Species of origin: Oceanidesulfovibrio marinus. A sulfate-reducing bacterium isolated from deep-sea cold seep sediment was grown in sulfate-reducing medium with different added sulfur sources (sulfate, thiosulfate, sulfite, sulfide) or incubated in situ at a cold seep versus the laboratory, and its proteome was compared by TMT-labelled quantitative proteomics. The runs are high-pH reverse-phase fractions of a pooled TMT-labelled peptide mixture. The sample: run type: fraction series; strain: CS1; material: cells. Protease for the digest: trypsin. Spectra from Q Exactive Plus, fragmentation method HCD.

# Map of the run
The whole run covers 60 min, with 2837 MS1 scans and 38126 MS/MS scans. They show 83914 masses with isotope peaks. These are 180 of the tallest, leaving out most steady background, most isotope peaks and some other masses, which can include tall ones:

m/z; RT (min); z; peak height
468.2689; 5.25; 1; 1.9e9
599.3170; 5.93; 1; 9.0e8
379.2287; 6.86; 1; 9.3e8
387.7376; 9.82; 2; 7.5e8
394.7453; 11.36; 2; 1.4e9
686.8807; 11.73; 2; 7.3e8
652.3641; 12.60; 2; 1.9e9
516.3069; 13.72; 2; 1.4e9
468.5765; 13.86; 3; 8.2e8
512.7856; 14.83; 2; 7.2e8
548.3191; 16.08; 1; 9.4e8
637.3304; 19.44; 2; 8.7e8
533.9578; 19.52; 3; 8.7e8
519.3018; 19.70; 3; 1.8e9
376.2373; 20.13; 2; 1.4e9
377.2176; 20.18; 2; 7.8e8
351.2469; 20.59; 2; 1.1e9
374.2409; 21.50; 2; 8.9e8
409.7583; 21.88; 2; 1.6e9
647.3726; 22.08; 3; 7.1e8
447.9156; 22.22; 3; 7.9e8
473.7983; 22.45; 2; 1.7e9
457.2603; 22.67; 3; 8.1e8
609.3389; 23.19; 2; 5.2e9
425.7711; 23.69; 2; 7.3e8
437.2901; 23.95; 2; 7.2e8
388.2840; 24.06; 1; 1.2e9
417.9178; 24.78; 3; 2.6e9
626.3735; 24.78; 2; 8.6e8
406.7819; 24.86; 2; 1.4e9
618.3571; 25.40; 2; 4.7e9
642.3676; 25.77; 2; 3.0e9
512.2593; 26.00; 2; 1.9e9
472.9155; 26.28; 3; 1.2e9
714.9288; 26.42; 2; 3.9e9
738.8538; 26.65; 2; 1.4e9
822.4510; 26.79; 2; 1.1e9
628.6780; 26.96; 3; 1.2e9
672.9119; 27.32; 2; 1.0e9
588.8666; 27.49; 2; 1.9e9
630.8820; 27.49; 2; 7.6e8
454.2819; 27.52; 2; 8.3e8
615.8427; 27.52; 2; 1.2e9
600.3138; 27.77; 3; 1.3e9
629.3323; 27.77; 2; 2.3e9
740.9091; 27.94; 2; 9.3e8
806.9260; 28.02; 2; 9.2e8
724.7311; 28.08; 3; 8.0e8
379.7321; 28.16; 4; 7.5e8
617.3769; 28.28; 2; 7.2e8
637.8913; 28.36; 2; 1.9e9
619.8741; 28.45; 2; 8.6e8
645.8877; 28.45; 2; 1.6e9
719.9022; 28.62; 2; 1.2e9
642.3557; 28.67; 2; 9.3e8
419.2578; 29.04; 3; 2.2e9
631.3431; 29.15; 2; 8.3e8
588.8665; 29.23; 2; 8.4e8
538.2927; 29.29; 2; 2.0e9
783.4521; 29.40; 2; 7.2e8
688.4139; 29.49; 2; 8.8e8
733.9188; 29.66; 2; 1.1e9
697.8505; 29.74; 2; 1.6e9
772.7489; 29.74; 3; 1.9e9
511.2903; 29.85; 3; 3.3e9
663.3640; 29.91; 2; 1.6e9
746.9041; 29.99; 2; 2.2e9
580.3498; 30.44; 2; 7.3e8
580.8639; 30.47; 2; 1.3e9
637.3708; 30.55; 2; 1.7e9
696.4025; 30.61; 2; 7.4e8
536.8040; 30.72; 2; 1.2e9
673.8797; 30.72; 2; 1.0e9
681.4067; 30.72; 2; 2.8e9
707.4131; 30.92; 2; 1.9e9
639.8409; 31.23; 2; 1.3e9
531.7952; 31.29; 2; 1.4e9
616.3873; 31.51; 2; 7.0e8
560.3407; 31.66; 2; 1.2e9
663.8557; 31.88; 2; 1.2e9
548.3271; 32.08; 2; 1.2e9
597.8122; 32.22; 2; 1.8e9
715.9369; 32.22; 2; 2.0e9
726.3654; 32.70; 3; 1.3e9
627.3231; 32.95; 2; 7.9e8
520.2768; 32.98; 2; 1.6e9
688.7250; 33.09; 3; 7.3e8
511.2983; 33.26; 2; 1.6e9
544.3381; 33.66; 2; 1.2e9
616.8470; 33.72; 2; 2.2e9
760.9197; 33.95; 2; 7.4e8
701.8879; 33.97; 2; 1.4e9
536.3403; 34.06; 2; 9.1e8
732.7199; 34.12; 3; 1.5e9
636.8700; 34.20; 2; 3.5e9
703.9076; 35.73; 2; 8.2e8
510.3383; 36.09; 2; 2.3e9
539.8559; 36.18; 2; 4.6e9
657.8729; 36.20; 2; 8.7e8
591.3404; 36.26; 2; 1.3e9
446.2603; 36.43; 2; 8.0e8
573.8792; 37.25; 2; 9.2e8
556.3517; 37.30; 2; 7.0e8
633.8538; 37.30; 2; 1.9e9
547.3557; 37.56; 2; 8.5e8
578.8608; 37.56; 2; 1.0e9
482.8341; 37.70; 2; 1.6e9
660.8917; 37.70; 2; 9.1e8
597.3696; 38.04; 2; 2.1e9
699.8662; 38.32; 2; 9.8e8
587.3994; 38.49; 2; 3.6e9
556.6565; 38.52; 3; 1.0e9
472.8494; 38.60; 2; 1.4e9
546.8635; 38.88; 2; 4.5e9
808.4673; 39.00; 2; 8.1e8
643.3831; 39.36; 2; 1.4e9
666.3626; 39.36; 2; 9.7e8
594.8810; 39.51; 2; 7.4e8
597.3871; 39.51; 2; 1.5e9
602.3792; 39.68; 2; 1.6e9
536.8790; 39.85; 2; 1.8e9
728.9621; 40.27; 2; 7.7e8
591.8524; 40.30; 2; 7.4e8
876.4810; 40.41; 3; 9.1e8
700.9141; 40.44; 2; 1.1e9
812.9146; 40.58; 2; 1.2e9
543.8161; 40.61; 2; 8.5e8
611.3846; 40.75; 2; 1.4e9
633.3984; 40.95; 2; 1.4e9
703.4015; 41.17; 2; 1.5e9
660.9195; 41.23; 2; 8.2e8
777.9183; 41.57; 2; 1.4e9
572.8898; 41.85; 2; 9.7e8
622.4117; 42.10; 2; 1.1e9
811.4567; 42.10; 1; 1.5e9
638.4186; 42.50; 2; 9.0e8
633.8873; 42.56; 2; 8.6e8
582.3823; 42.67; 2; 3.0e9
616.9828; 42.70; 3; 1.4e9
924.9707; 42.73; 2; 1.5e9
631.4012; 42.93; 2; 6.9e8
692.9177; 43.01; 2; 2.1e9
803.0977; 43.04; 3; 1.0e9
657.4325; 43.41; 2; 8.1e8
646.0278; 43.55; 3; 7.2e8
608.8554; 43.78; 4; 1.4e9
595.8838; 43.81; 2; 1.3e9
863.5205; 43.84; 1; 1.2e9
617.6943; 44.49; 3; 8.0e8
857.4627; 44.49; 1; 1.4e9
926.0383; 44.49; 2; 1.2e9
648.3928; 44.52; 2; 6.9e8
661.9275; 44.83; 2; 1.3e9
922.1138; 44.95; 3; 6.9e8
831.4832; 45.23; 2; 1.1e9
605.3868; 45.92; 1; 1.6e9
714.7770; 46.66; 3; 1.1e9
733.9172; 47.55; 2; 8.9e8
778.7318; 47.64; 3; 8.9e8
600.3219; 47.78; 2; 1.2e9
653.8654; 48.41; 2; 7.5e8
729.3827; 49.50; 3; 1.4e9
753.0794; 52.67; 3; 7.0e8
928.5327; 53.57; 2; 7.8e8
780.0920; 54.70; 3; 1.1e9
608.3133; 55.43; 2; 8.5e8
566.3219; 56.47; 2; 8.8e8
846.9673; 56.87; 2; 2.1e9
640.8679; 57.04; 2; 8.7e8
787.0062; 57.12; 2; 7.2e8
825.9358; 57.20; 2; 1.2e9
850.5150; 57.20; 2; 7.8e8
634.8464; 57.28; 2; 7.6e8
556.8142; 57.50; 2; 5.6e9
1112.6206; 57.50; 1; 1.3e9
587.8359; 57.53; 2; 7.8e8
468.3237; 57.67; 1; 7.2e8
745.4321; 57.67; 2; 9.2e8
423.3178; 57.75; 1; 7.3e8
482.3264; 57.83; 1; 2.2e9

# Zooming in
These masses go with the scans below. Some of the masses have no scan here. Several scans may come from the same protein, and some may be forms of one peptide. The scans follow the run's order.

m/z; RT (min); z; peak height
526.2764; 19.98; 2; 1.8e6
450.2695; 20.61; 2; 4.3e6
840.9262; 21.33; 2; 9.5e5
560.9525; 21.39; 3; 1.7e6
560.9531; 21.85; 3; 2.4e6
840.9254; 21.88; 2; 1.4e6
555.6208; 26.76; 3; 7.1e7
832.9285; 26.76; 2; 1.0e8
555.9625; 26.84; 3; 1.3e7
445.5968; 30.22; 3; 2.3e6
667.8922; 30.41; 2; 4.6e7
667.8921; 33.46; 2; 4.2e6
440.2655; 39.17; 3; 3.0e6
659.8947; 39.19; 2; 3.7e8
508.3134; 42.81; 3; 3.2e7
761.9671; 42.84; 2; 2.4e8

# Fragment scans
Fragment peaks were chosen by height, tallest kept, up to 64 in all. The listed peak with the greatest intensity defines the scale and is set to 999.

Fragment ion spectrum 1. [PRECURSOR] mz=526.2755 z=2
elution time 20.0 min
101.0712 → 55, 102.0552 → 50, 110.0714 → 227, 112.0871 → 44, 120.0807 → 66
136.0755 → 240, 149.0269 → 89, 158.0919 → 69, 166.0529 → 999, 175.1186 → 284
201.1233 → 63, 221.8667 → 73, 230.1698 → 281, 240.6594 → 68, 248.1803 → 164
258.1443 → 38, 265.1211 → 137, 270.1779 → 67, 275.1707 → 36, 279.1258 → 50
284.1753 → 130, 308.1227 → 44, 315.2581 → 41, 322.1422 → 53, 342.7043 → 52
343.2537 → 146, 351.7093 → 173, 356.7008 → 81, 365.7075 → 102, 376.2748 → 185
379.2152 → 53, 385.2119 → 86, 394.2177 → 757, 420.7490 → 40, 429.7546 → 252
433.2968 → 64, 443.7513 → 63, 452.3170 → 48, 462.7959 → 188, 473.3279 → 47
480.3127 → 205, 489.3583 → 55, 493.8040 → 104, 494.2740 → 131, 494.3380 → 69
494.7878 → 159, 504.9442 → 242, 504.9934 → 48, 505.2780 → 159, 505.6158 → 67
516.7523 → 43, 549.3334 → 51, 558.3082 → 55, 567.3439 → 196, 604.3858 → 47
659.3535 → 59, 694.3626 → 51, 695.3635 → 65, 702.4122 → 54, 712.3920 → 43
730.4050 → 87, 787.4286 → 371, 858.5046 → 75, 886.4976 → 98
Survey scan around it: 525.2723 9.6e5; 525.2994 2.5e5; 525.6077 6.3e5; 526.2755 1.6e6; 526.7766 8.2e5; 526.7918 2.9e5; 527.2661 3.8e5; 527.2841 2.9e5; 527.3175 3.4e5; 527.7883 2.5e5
Best match: (tmt)-LHSYGVM(ox)
Confidence: high, 99%
Runners-up: n/a
Annotated peaks:
ion	m/z
y1-CH4SO	102.0552
immonium H	110.0714
immonium Y	136.0755
y1	166.0529
y2-CH4SO	201.1233
cleaved tag	230.1698
y3-CH4SO	258.1443
y2	265.1211
int. SYG	308.1227
a1	315.2581
y3	322.1422
b1	343.2537
b4-H2O++	356.7008
b4++	365.7075
b5-H2O++	385.2119
b5++	394.2177
b6++	443.7513
a2	452.3170
b2	480.3127
p-CH4SO++	494.2740
b3-H2O	549.3334
b3	567.3439
a4	702.4122
b4-H2O	712.3920
b4	730.4050
b5	787.4286
a6	858.5046
b6	886.4976

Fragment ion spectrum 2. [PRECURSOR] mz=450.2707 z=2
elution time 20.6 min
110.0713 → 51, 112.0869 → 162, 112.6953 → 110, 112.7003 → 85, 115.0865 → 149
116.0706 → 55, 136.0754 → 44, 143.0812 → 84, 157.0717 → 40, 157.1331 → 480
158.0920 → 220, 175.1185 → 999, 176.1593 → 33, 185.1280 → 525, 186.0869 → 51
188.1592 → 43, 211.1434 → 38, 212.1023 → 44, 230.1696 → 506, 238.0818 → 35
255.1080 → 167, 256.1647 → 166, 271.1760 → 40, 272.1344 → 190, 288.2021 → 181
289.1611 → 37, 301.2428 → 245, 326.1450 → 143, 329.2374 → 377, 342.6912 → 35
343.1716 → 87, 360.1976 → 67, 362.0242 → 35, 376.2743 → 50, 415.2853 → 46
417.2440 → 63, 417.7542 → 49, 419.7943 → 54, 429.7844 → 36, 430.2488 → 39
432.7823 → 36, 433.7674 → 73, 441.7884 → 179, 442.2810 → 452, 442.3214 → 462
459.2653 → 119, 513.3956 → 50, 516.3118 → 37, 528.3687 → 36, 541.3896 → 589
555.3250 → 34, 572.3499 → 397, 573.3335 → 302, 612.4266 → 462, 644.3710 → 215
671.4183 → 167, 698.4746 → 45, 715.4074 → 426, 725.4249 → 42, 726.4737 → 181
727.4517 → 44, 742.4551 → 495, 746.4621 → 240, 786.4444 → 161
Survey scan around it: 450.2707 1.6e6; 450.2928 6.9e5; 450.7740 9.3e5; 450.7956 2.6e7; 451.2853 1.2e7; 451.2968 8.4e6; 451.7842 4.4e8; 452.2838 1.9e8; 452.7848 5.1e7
Best match: LAAAGVELR
Confidence: high, 99%
Runners-up: n/a
Annotated peaks:
ion	m/z
immonium R-NH3	112.0869
a2	157.1331
y1-NH3	158.0920
y1	175.1185
b2	185.1280
b3	256.1647
y2-NH3	271.1760
y2	288.2021
y3	417.2440
y4	516.3118
y5-H2O	555.3250
y5	573.3335
y6	644.3710
y7	715.4074
y8	786.4444

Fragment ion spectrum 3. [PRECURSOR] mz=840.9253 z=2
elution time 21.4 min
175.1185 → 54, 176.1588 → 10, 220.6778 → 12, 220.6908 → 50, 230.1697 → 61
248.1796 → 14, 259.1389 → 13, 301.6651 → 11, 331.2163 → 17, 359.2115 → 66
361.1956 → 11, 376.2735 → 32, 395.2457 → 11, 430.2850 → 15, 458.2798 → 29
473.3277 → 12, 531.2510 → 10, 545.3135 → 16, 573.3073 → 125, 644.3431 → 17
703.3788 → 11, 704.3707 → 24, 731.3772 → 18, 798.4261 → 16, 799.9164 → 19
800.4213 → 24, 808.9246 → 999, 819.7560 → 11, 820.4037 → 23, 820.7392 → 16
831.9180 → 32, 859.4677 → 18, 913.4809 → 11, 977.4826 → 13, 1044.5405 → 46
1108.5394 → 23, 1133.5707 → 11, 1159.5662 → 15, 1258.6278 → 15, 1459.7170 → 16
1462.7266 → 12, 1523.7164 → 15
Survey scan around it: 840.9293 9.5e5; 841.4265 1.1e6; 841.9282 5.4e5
Best match: (tmt)-EVDASM(ox)VGVNASTR
Confidence: high, 99%
Runners-up: n/a
Annotated peaks:
ion	m/z
y1	175.1185
cleaved tag	230.1697
y2-NH3	259.1389
a1	331.2163
b1	359.2115
a2	430.2850
b2	458.2798
y5-NH3	531.2510
a3	545.3135
b3	573.3073
b4	644.3431
a5	703.3788
y7	704.3707
b5	731.3772
p-CH4SO++	808.9246
p-H2O++	831.9180
b7-CH4SO	913.4809
b7	977.4826
y11-CH4SO	1044.5405
y11	1108.5394
b9	1133.5707
y12-CH4SO	1159.5662

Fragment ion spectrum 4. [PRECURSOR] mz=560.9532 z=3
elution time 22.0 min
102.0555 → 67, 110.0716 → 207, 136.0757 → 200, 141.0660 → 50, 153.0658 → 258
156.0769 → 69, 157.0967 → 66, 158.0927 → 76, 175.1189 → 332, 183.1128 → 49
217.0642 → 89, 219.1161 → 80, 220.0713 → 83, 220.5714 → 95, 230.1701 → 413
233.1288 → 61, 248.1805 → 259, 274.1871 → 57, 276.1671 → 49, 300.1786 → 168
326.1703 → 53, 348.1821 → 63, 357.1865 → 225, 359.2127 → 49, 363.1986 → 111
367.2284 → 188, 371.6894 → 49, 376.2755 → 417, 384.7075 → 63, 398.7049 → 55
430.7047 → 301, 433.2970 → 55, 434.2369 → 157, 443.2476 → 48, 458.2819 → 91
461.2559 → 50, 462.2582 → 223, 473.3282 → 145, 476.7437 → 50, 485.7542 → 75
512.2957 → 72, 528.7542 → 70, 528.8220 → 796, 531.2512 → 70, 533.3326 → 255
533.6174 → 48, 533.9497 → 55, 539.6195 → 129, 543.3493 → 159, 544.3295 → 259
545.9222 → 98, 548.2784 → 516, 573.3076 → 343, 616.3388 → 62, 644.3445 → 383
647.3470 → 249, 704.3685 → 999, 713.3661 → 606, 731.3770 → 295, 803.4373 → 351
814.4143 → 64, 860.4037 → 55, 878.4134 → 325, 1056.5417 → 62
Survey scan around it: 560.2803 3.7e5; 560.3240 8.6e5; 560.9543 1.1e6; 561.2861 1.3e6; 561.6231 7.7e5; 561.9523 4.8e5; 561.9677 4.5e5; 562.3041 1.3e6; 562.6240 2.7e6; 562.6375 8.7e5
The same neutral mass as scan 3, in a different charge state. Recurring here: scan 3's b1, b2, b3, b4, b5, y1 and y7.
Best match: (tmt)-EVDASM(ox)VGVNASTR
Confidence: high, 99%
Runners-up: n/a
Annotated peaks:
ion	m/z
immonium E	102.0555
int. VG	157.0967
y1-NH3	158.0927
y1	175.1189
cleaved tag	230.1701
y2	276.1671
b1	359.2127
y3	363.1986
y4	434.2369
b2	458.2819
y5-NH3	531.2512
p-CH4SO+++	539.6195
y5	548.2784
b3	573.3076
b4	644.3445
y6	647.3470
y7	704.3685
b5-H2O	713.3661
b5	731.3770
y8	803.4373
b6-CH4SO	814.4143
b6-H2O	860.4037
b6	878.4134

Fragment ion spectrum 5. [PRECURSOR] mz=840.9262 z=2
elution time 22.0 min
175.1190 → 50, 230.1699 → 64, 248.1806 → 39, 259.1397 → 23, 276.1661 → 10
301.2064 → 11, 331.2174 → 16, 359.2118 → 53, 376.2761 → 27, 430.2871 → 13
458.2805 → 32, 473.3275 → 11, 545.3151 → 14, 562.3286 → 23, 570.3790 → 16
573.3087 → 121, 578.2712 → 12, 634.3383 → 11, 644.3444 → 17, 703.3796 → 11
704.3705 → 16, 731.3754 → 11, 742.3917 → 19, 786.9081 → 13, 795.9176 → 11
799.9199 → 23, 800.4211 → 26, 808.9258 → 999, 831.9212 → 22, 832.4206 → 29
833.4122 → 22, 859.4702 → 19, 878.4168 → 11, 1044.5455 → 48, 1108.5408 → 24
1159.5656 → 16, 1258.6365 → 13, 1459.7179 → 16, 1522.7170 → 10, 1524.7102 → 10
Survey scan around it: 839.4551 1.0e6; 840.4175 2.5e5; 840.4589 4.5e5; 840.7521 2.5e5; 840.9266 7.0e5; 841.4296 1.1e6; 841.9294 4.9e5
The same neutral mass as scan 4, at another charge and at about the same time. The peaks in common include that scan's b2, b3, b4, b5, b6, y1, y2 and y7.
Best match: (tmt)-EVDASM(ox)VGVNASTR
Confidence: high, 99%
Runners-up: n/a
Annotated peaks:
ion	m/z
y1	175.1190
cleaved tag	230.1699
y2-NH3	259.1397
y2	276.1661
a1	331.2174
b1	359.2118
a2	430.2871
b2	458.2805
a3	545.3151
b3	573.3087
b4	644.3444
a5	703.3796
y7	704.3705
b5	731.3754
p-CH4SO++	808.9258
p-H2O++	831.9212
p-H2O++ isotope	832.4206
b6	878.4168
y11-CH4SO	1044.5455
y11	1108.5408
y12-CH4SO	1159.5656
y13-CH4SO	1258.6365

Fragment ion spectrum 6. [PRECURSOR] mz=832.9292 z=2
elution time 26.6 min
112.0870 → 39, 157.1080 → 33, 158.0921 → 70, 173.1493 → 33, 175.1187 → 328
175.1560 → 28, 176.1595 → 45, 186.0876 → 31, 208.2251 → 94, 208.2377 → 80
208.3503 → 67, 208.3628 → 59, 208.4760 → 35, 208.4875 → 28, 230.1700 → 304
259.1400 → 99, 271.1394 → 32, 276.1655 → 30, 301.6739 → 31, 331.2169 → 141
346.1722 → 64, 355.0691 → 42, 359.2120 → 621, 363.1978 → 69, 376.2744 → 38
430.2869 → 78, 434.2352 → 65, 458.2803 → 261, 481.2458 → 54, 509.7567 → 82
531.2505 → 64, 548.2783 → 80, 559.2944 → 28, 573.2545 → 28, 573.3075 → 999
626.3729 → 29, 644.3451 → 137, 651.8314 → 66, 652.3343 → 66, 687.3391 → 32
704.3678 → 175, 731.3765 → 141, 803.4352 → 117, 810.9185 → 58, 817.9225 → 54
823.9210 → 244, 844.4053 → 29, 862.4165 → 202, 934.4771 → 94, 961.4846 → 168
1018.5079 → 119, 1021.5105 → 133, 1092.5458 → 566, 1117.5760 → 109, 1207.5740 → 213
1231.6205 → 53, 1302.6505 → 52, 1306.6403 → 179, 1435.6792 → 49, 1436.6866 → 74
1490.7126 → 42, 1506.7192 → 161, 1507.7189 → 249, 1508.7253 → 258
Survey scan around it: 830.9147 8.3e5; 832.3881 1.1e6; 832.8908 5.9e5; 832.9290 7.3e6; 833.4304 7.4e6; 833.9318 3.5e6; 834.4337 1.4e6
Against scan 3, this peptide measures about 15.99 Da lighter. The peaks in common include scan 3's b1, b2, b3, b4, b5, y1 and y7. Shifted by that mass: scan 3's b7 to 961.4846, b9 to 1117.5760, y11 to 1092.5458.
Best match: (tmt)-EVDASMVGVNASTR
Confidence: high, 99%
Runners-up: n/a
Annotated peaks:
ion	m/z
immonium R-NH3	112.0870
y1-H2O	157.1080
y1-NH3	158.0921
y1	175.1187
int. NA	186.0876
cleaved tag	230.1700
y2-NH3	259.1400
int. GVN	271.1394
y2	276.1655
a1	331.2169
y3-NH3	346.1722
b1	359.2120
y3	363.1978
a2	430.2869
y4	434.2352
b2	458.2803
y5-NH3	531.2505
y5	548.2783
b3	573.3075
b4	644.3451
y7-NH3	687.3391
y7	704.3678
b5	731.3765
y8	803.4352
p-H2O++	823.9210
b6-H2O	844.4053
b6	862.4165
y9	934.4771
b7	961.4846
b8	1018.5079
y10	1021.5105
y11	1092.5458
b9	1117.5760
y12	1207.5740
b10	1231.6205
b11	1302.6505
y13	1306.6403

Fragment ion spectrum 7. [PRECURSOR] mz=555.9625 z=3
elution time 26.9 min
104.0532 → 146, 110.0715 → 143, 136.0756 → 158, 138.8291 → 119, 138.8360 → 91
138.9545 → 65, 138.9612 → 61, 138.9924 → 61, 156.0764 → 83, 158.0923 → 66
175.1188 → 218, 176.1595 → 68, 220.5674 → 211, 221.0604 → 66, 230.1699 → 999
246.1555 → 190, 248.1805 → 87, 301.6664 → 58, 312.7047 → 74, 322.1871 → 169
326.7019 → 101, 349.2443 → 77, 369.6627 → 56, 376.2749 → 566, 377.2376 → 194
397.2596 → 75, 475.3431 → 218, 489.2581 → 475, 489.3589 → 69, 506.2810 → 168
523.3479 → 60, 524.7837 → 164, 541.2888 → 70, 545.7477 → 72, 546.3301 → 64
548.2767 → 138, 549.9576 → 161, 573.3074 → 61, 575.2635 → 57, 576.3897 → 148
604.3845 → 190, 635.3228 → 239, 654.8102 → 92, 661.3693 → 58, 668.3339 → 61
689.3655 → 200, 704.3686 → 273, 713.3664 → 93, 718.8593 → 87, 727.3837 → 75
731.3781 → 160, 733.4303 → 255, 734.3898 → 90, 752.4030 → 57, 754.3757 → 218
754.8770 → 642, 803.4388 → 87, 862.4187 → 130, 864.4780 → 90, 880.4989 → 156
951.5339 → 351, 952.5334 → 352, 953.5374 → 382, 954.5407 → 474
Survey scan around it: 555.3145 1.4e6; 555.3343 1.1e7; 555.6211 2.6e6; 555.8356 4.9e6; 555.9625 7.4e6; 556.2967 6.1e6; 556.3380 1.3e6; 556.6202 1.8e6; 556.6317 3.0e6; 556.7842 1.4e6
Best match: (tmt)-EVDASMVGVNASTR as its M+1 isotope
Confidence: medium, 65%
Runners-up: n/a
Annotated peaks:
ion	m/z
immonium M	104.0532
y1-NH3	158.0923
y1	175.1188
cleaved tag	230.1699
y5	548.2767
b3	573.3074
y7	704.3686
b5-H2O	713.3664
b5	731.3781
y8	803.4388
b6	862.4187

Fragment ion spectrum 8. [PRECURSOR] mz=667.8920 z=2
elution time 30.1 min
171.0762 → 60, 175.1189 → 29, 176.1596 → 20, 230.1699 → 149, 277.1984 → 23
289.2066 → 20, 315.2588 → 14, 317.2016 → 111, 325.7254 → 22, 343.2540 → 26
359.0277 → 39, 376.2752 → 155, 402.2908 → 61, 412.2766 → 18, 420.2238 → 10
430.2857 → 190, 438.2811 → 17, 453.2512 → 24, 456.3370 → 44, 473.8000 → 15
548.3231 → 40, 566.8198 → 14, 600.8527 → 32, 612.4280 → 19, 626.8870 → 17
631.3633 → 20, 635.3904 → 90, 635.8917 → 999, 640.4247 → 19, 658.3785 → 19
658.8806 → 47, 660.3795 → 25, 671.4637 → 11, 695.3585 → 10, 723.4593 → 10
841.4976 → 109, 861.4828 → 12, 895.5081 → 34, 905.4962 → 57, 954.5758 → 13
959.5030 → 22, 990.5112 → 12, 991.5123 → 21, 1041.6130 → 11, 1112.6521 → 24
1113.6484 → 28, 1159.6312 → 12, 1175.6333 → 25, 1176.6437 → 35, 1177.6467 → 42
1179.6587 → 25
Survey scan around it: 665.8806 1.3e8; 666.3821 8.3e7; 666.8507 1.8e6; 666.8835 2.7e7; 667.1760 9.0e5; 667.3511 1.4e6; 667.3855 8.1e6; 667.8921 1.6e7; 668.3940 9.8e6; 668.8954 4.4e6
Best match: (tmt)-SLPLM(ox)GDK(tmt)
Confidence: high, 99%
Runners-up: n/a
Annotated peaks:
ion	m/z
cleaved tag	230.1699
a1	289.2066
b1	317.2016
y1	376.2752
a2	402.2908
b2-H2O	412.2766
b2	430.2857
y6++	453.2512
y3	548.3231
a4	612.4280
y4-CH4SO	631.3633
p-CH4SO++	635.8917
b4	640.4247
p-H2O++	658.8806
y4	695.3585
b5-CH4SO	723.4593
y6-CH4SO	841.4976
b7-CH4SO	895.5081
y6	905.4962
y7-CH4SO	954.5758
b7	959.5030

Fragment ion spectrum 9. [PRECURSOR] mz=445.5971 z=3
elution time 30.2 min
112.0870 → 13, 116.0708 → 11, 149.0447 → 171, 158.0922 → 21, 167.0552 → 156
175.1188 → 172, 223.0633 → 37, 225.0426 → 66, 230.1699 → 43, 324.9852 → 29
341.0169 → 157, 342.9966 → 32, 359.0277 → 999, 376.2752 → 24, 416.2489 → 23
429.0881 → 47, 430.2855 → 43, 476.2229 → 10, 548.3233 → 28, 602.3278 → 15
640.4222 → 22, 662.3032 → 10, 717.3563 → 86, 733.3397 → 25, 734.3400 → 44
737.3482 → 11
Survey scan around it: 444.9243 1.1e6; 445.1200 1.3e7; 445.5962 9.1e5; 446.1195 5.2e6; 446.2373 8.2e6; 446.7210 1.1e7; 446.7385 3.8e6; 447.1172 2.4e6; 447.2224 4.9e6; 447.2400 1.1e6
The same neutral mass as scan 8, in a different charge state and at about the same time. The peaks in common include scan 8's b2, b4, y1 and y3.
Best match: (tmt)-SLPLM(ox)GDK(tmt)
Confidence: fairly high, 90%
Runners-up: n/a
Annotated peaks:
ion	m/z
cleaved tag	230.1699
y1	376.2752
b2	430.2855
y3	548.3233
b4	640.4222

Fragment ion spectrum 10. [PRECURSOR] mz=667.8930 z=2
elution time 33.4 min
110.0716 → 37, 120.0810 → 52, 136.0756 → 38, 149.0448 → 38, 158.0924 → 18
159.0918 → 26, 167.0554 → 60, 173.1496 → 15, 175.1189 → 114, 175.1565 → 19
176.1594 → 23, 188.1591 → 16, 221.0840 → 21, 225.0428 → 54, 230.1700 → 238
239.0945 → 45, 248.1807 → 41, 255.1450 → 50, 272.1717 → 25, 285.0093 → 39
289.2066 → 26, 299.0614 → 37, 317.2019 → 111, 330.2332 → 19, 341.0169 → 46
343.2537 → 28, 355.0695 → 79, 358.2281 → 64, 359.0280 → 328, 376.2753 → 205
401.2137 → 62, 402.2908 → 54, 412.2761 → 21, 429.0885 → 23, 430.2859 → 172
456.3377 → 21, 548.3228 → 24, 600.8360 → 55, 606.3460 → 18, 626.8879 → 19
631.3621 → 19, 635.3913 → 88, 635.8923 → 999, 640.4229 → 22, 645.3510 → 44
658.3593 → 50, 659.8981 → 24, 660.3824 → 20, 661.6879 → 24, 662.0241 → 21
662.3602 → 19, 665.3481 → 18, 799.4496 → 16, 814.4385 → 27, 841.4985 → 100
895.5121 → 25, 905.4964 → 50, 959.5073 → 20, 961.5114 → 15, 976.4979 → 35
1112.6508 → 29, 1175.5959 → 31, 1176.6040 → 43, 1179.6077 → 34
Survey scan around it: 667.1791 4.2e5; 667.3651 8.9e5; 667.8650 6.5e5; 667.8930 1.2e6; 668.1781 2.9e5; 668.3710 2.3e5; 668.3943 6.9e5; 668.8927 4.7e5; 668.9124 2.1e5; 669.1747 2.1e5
Same neutral mass as scan 9, in a different charge state, but 3 min later. Shared peaks include scan 9's b2, b4, y1 and y3.
Best match: (tmt)-SLPLM(ox)GDK(tmt)
Confidence: high, 99%
Runners-up: n/a
Annotated peaks:
ion	m/z
cleaved tag	230.1700
a1	289.2066
b1	317.2019
y1	376.2753
a2	402.2908
b2-H2O	412.2761
b2	430.2859
y3	548.3228
y4-CH4SO	631.3621
p-CH4SO++	635.8923
b4	640.4229
y6-CH4SO	841.4985
b7-CH4SO	895.5121
y6	905.4964
b7	959.5073

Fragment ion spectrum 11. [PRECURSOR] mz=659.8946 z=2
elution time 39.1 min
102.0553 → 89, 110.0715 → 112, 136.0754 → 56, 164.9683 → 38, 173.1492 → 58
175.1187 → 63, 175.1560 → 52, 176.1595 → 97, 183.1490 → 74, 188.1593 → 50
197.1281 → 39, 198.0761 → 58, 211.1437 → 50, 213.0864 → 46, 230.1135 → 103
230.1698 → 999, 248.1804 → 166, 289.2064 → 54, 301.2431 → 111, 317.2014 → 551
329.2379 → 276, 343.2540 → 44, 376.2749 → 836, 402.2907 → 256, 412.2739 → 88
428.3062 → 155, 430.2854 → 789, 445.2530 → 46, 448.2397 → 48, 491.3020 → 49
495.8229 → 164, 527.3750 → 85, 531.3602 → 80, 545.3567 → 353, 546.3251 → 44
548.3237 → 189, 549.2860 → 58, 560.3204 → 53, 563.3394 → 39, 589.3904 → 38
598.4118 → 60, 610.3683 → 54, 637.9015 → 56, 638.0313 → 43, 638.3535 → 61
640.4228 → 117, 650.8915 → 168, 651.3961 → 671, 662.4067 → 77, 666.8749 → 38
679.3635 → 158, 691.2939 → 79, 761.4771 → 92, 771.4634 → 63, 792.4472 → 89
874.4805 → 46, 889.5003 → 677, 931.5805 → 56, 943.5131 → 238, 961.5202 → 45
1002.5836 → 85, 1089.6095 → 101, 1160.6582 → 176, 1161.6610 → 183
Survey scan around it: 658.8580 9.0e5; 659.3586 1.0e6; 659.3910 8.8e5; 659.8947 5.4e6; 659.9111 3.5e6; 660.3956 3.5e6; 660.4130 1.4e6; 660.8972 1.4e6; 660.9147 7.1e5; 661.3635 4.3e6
Relative to scan 8, this peptide measures about 15.99 Da lighter. The peaks in common include scan 8's b1, b2, b4, y1 and y3. Moved by the same mass, divided by the ion's charge: scan 8's b7 to 943.5131, y4 to 679.3635, y6 to 889.5003, y6++ to 445.2530.
Best match: (tmt)-SLPLMGDK(tmt)
Confidence: high, 99%
Runners-up: n/a
Annotated peaks:
ion	m/z
int. LP-CO	183.1490
int. LP	211.1437
cleaved tag	230.1698
a1	289.2064
b1	317.2014
y1	376.2749
a2	402.2907
b2-H2O	412.2739
b2	430.2854
y6++	445.2530
y2	491.3020
y3	548.3237
b4	640.4228
p-H2O++	650.8915
y4	679.3635
b5	771.4634
y5	792.4472
y6	889.5003
b7	943.5131
y7	1002.5836

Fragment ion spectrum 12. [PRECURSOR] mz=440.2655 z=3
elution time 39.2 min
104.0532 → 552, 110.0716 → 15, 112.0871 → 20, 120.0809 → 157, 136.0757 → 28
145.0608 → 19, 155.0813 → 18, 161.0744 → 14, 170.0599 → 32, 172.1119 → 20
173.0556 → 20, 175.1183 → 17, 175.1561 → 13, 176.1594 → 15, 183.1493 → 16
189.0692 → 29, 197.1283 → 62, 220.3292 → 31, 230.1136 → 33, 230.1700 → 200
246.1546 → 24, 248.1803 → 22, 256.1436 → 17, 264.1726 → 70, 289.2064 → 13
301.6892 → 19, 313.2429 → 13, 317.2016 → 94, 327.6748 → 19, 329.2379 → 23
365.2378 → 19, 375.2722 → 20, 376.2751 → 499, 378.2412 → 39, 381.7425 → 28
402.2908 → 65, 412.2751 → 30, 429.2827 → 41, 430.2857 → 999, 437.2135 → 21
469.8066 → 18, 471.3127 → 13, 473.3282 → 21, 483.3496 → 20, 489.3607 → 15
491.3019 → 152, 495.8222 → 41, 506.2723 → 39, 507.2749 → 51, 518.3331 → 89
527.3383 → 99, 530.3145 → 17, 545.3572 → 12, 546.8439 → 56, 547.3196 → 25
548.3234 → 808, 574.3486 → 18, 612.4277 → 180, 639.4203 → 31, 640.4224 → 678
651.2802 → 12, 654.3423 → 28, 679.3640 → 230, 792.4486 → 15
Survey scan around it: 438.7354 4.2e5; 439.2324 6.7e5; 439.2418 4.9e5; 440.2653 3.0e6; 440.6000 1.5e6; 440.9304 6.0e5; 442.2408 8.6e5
Same neutral mass as scan 11, at another charge and at about the same time. Recurring here: that scan's b1, b2, b4, y1, y2, y3, y4 and y5.
Best match: (tmt)-SLPLMGDK(tmt)
Confidence: high, 99%
Runners-up: n/a
Annotated peaks:
ion	m/z
immonium M	104.0532
int. GD-CO	145.0608
int. MG-CO	161.0744
int. GD	173.0556
int. MG	189.0692
cleaved tag	230.1700
y2++	246.1546
a1	289.2064
b1	317.2016
y1	376.2751
a2	402.2908
b2-H2O	412.2751
b2	430.2857
y2	491.3019
b3	527.3383
y3-H2O	530.3145
y3	548.3234
a4	612.4277
b4	640.4224
y4	679.3640
y5	792.4486

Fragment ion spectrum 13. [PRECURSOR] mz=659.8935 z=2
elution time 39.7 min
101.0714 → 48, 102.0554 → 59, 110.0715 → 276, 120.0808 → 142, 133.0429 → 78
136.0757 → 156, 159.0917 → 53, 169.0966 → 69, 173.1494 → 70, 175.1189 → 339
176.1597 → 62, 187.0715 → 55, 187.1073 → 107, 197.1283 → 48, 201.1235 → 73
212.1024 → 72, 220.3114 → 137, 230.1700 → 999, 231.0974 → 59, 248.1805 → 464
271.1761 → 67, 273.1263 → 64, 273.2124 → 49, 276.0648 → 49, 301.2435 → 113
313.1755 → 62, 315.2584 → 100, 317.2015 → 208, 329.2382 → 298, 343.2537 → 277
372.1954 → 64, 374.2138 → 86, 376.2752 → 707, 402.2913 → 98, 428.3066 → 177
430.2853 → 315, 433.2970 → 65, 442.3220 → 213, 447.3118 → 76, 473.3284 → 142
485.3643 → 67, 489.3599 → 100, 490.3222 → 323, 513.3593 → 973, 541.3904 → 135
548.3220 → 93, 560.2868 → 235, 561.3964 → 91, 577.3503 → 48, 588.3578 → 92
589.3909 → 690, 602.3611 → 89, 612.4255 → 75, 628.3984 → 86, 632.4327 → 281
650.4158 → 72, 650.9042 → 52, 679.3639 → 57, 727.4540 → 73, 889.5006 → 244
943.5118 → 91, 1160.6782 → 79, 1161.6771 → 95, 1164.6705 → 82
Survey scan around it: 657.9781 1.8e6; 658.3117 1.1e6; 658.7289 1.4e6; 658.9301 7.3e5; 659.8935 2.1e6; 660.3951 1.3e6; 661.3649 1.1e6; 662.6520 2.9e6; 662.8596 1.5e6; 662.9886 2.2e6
The same precursor as scan 11. Recurring here: that scan's b1, b2, b7, y1, y3, y4 and y6.
Best match: (tmt)-SLPLMGDK(tmt)
Confidence: high, 98%
Runners-up: n/a
Annotated peaks:
ion	m/z
cleaved tag	230.1700
b1	317.2015
y1	376.2752
a2	402.2913
b2	430.2853
y3	548.3220
y4	679.3639
y6	889.5006
b7	943.5118

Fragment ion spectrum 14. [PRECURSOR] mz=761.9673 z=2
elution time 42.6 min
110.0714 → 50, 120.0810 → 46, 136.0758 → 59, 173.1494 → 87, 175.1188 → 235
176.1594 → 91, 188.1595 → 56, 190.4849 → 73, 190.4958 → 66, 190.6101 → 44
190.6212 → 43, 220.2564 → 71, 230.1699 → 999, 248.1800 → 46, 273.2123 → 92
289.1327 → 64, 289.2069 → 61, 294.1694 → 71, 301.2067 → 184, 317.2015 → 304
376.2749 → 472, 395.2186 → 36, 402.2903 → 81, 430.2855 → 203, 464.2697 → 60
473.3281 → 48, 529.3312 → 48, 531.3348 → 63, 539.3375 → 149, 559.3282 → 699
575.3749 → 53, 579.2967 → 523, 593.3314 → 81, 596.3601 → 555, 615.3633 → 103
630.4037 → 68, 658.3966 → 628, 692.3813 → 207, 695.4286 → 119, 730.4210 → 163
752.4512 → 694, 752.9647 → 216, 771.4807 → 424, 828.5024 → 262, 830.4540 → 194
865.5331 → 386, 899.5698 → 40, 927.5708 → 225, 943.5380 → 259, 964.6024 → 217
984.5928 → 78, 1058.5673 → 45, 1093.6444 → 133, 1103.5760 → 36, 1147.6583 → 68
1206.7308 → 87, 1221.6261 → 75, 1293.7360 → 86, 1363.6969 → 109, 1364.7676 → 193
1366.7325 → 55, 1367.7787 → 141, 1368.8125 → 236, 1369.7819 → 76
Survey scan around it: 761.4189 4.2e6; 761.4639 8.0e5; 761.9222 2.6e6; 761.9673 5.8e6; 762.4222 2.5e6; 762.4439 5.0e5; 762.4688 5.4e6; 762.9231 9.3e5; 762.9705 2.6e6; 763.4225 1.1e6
Best match: (tmt)-SLEVIGVGYK(tmt)
Confidence: high, 99%
Runners-up: n/a
Annotated peaks:
ion	m/z
immonium Y	136.0758
cleaved tag	230.1699
a1	289.2069
b1	317.2015
y1	376.2749
a2	402.2903
b2	430.2855
a3	531.3348
y2	539.3375
b3	559.3282
y3	596.3601
a4	630.4037
b4	658.3966
y4	695.4286
y5	752.4512
p-H2O++	752.9647
b5	771.4807
b6	828.5024
y6	865.5331
a7	899.5698
b7	927.5708
y7	964.6024
b8	984.5928
y8	1093.6444
b9	1147.6583
y9	1206.7308

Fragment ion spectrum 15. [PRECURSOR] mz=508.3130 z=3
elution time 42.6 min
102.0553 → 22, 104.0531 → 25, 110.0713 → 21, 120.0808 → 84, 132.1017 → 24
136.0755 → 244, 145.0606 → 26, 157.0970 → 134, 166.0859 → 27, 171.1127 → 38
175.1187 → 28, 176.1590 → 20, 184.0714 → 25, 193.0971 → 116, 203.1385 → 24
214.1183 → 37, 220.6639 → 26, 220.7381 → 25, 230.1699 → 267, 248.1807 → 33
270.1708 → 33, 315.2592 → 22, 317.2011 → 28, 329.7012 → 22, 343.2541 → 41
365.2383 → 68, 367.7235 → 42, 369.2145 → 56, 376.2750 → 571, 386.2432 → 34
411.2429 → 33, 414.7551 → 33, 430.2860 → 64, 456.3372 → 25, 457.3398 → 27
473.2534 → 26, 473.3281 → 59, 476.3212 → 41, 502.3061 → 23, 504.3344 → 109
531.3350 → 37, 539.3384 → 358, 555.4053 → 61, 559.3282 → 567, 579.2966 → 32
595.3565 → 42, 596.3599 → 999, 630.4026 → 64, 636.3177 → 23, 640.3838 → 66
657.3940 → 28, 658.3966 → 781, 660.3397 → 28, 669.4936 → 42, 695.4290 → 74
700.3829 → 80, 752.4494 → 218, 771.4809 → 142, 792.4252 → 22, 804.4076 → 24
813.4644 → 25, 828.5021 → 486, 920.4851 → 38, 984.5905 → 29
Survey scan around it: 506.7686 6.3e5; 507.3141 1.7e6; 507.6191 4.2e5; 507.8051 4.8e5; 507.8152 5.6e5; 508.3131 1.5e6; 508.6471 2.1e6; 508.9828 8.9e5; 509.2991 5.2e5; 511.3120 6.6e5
Same neutral mass as scan 14, at another charge and at about the same time. Shared peaks include that scan's b5, b6, b8, y1, y2, y3, y4 and y5.
Best match: (tmt)-SLEVIGVGYK(tmt)
Confidence: high, 99%
Runners-up: n/a
Annotated peaks:
ion	m/z
immonium E	102.0553
immonium Y	136.0755
int. GV	157.0970
int. IG	171.1127
int. GVG	214.1183
cleaved tag	230.1699
y2++	270.1708
b1	317.2011
y1	376.2750
b2	430.2860
p-H2O+++	502.3061
a3	531.3350
y2	539.3384
b3	559.3282
y9-NH3++	595.3565
y3	596.3599
a4	630.4026
b4-H2O	640.3838
b4	658.3966
y4	695.4290
y5	752.4494
b5	771.4809
b6	828.5021
b8	984.5905

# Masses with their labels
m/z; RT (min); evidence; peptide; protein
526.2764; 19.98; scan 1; (tmt)-LHSYGVM(ox); proA
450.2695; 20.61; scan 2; LAAAGVELR; proA
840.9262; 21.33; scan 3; (tmt)-EVDASM(ox)VGVNASTR; proA
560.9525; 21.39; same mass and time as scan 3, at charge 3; (tmt)-EVDASM(ox)VGVNASTR; proA
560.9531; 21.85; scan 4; (tmt)-EVDASM(ox)VGVNASTR; proA
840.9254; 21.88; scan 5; (tmt)-EVDASM(ox)VGVNASTR; proA
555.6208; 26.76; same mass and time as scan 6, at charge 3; (tmt)-EVDASMVGVNASTR; proA
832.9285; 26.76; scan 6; (tmt)-EVDASMVGVNASTR; proA
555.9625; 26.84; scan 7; (tmt)-EVDASMVGVNASTR as its M+1 isotope (uncertain); proA, if the peptide is right
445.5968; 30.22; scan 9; (tmt)-SLPLM(ox)GDK(tmt); proA
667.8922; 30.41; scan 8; (tmt)-SLPLM(ox)GDK(tmt); proA
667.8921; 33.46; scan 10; (tmt)-SLPLM(ox)GDK(tmt); proA
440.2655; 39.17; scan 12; (tmt)-SLPLMGDK(tmt); proA
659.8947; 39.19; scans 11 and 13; (tmt)-SLPLMGDK(tmt); proA
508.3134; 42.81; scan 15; (tmt)-SLEVIGVGYK(tmt); rplF
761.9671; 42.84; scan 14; (tmt)-SLEVIGVGYK(tmt); rplF

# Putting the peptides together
- Scans 1, 2, 3, 4, 5, 6, 8, 9, 10, 11, 12 and 13: 4 peptides of Gamma-glutamyl phosphate reductase (proA, A0ABX6NCR7). These scans cover residues 285-293, 298-305, 363-376 and 396-402 of its 422 residues. Scan 7 may belong here too.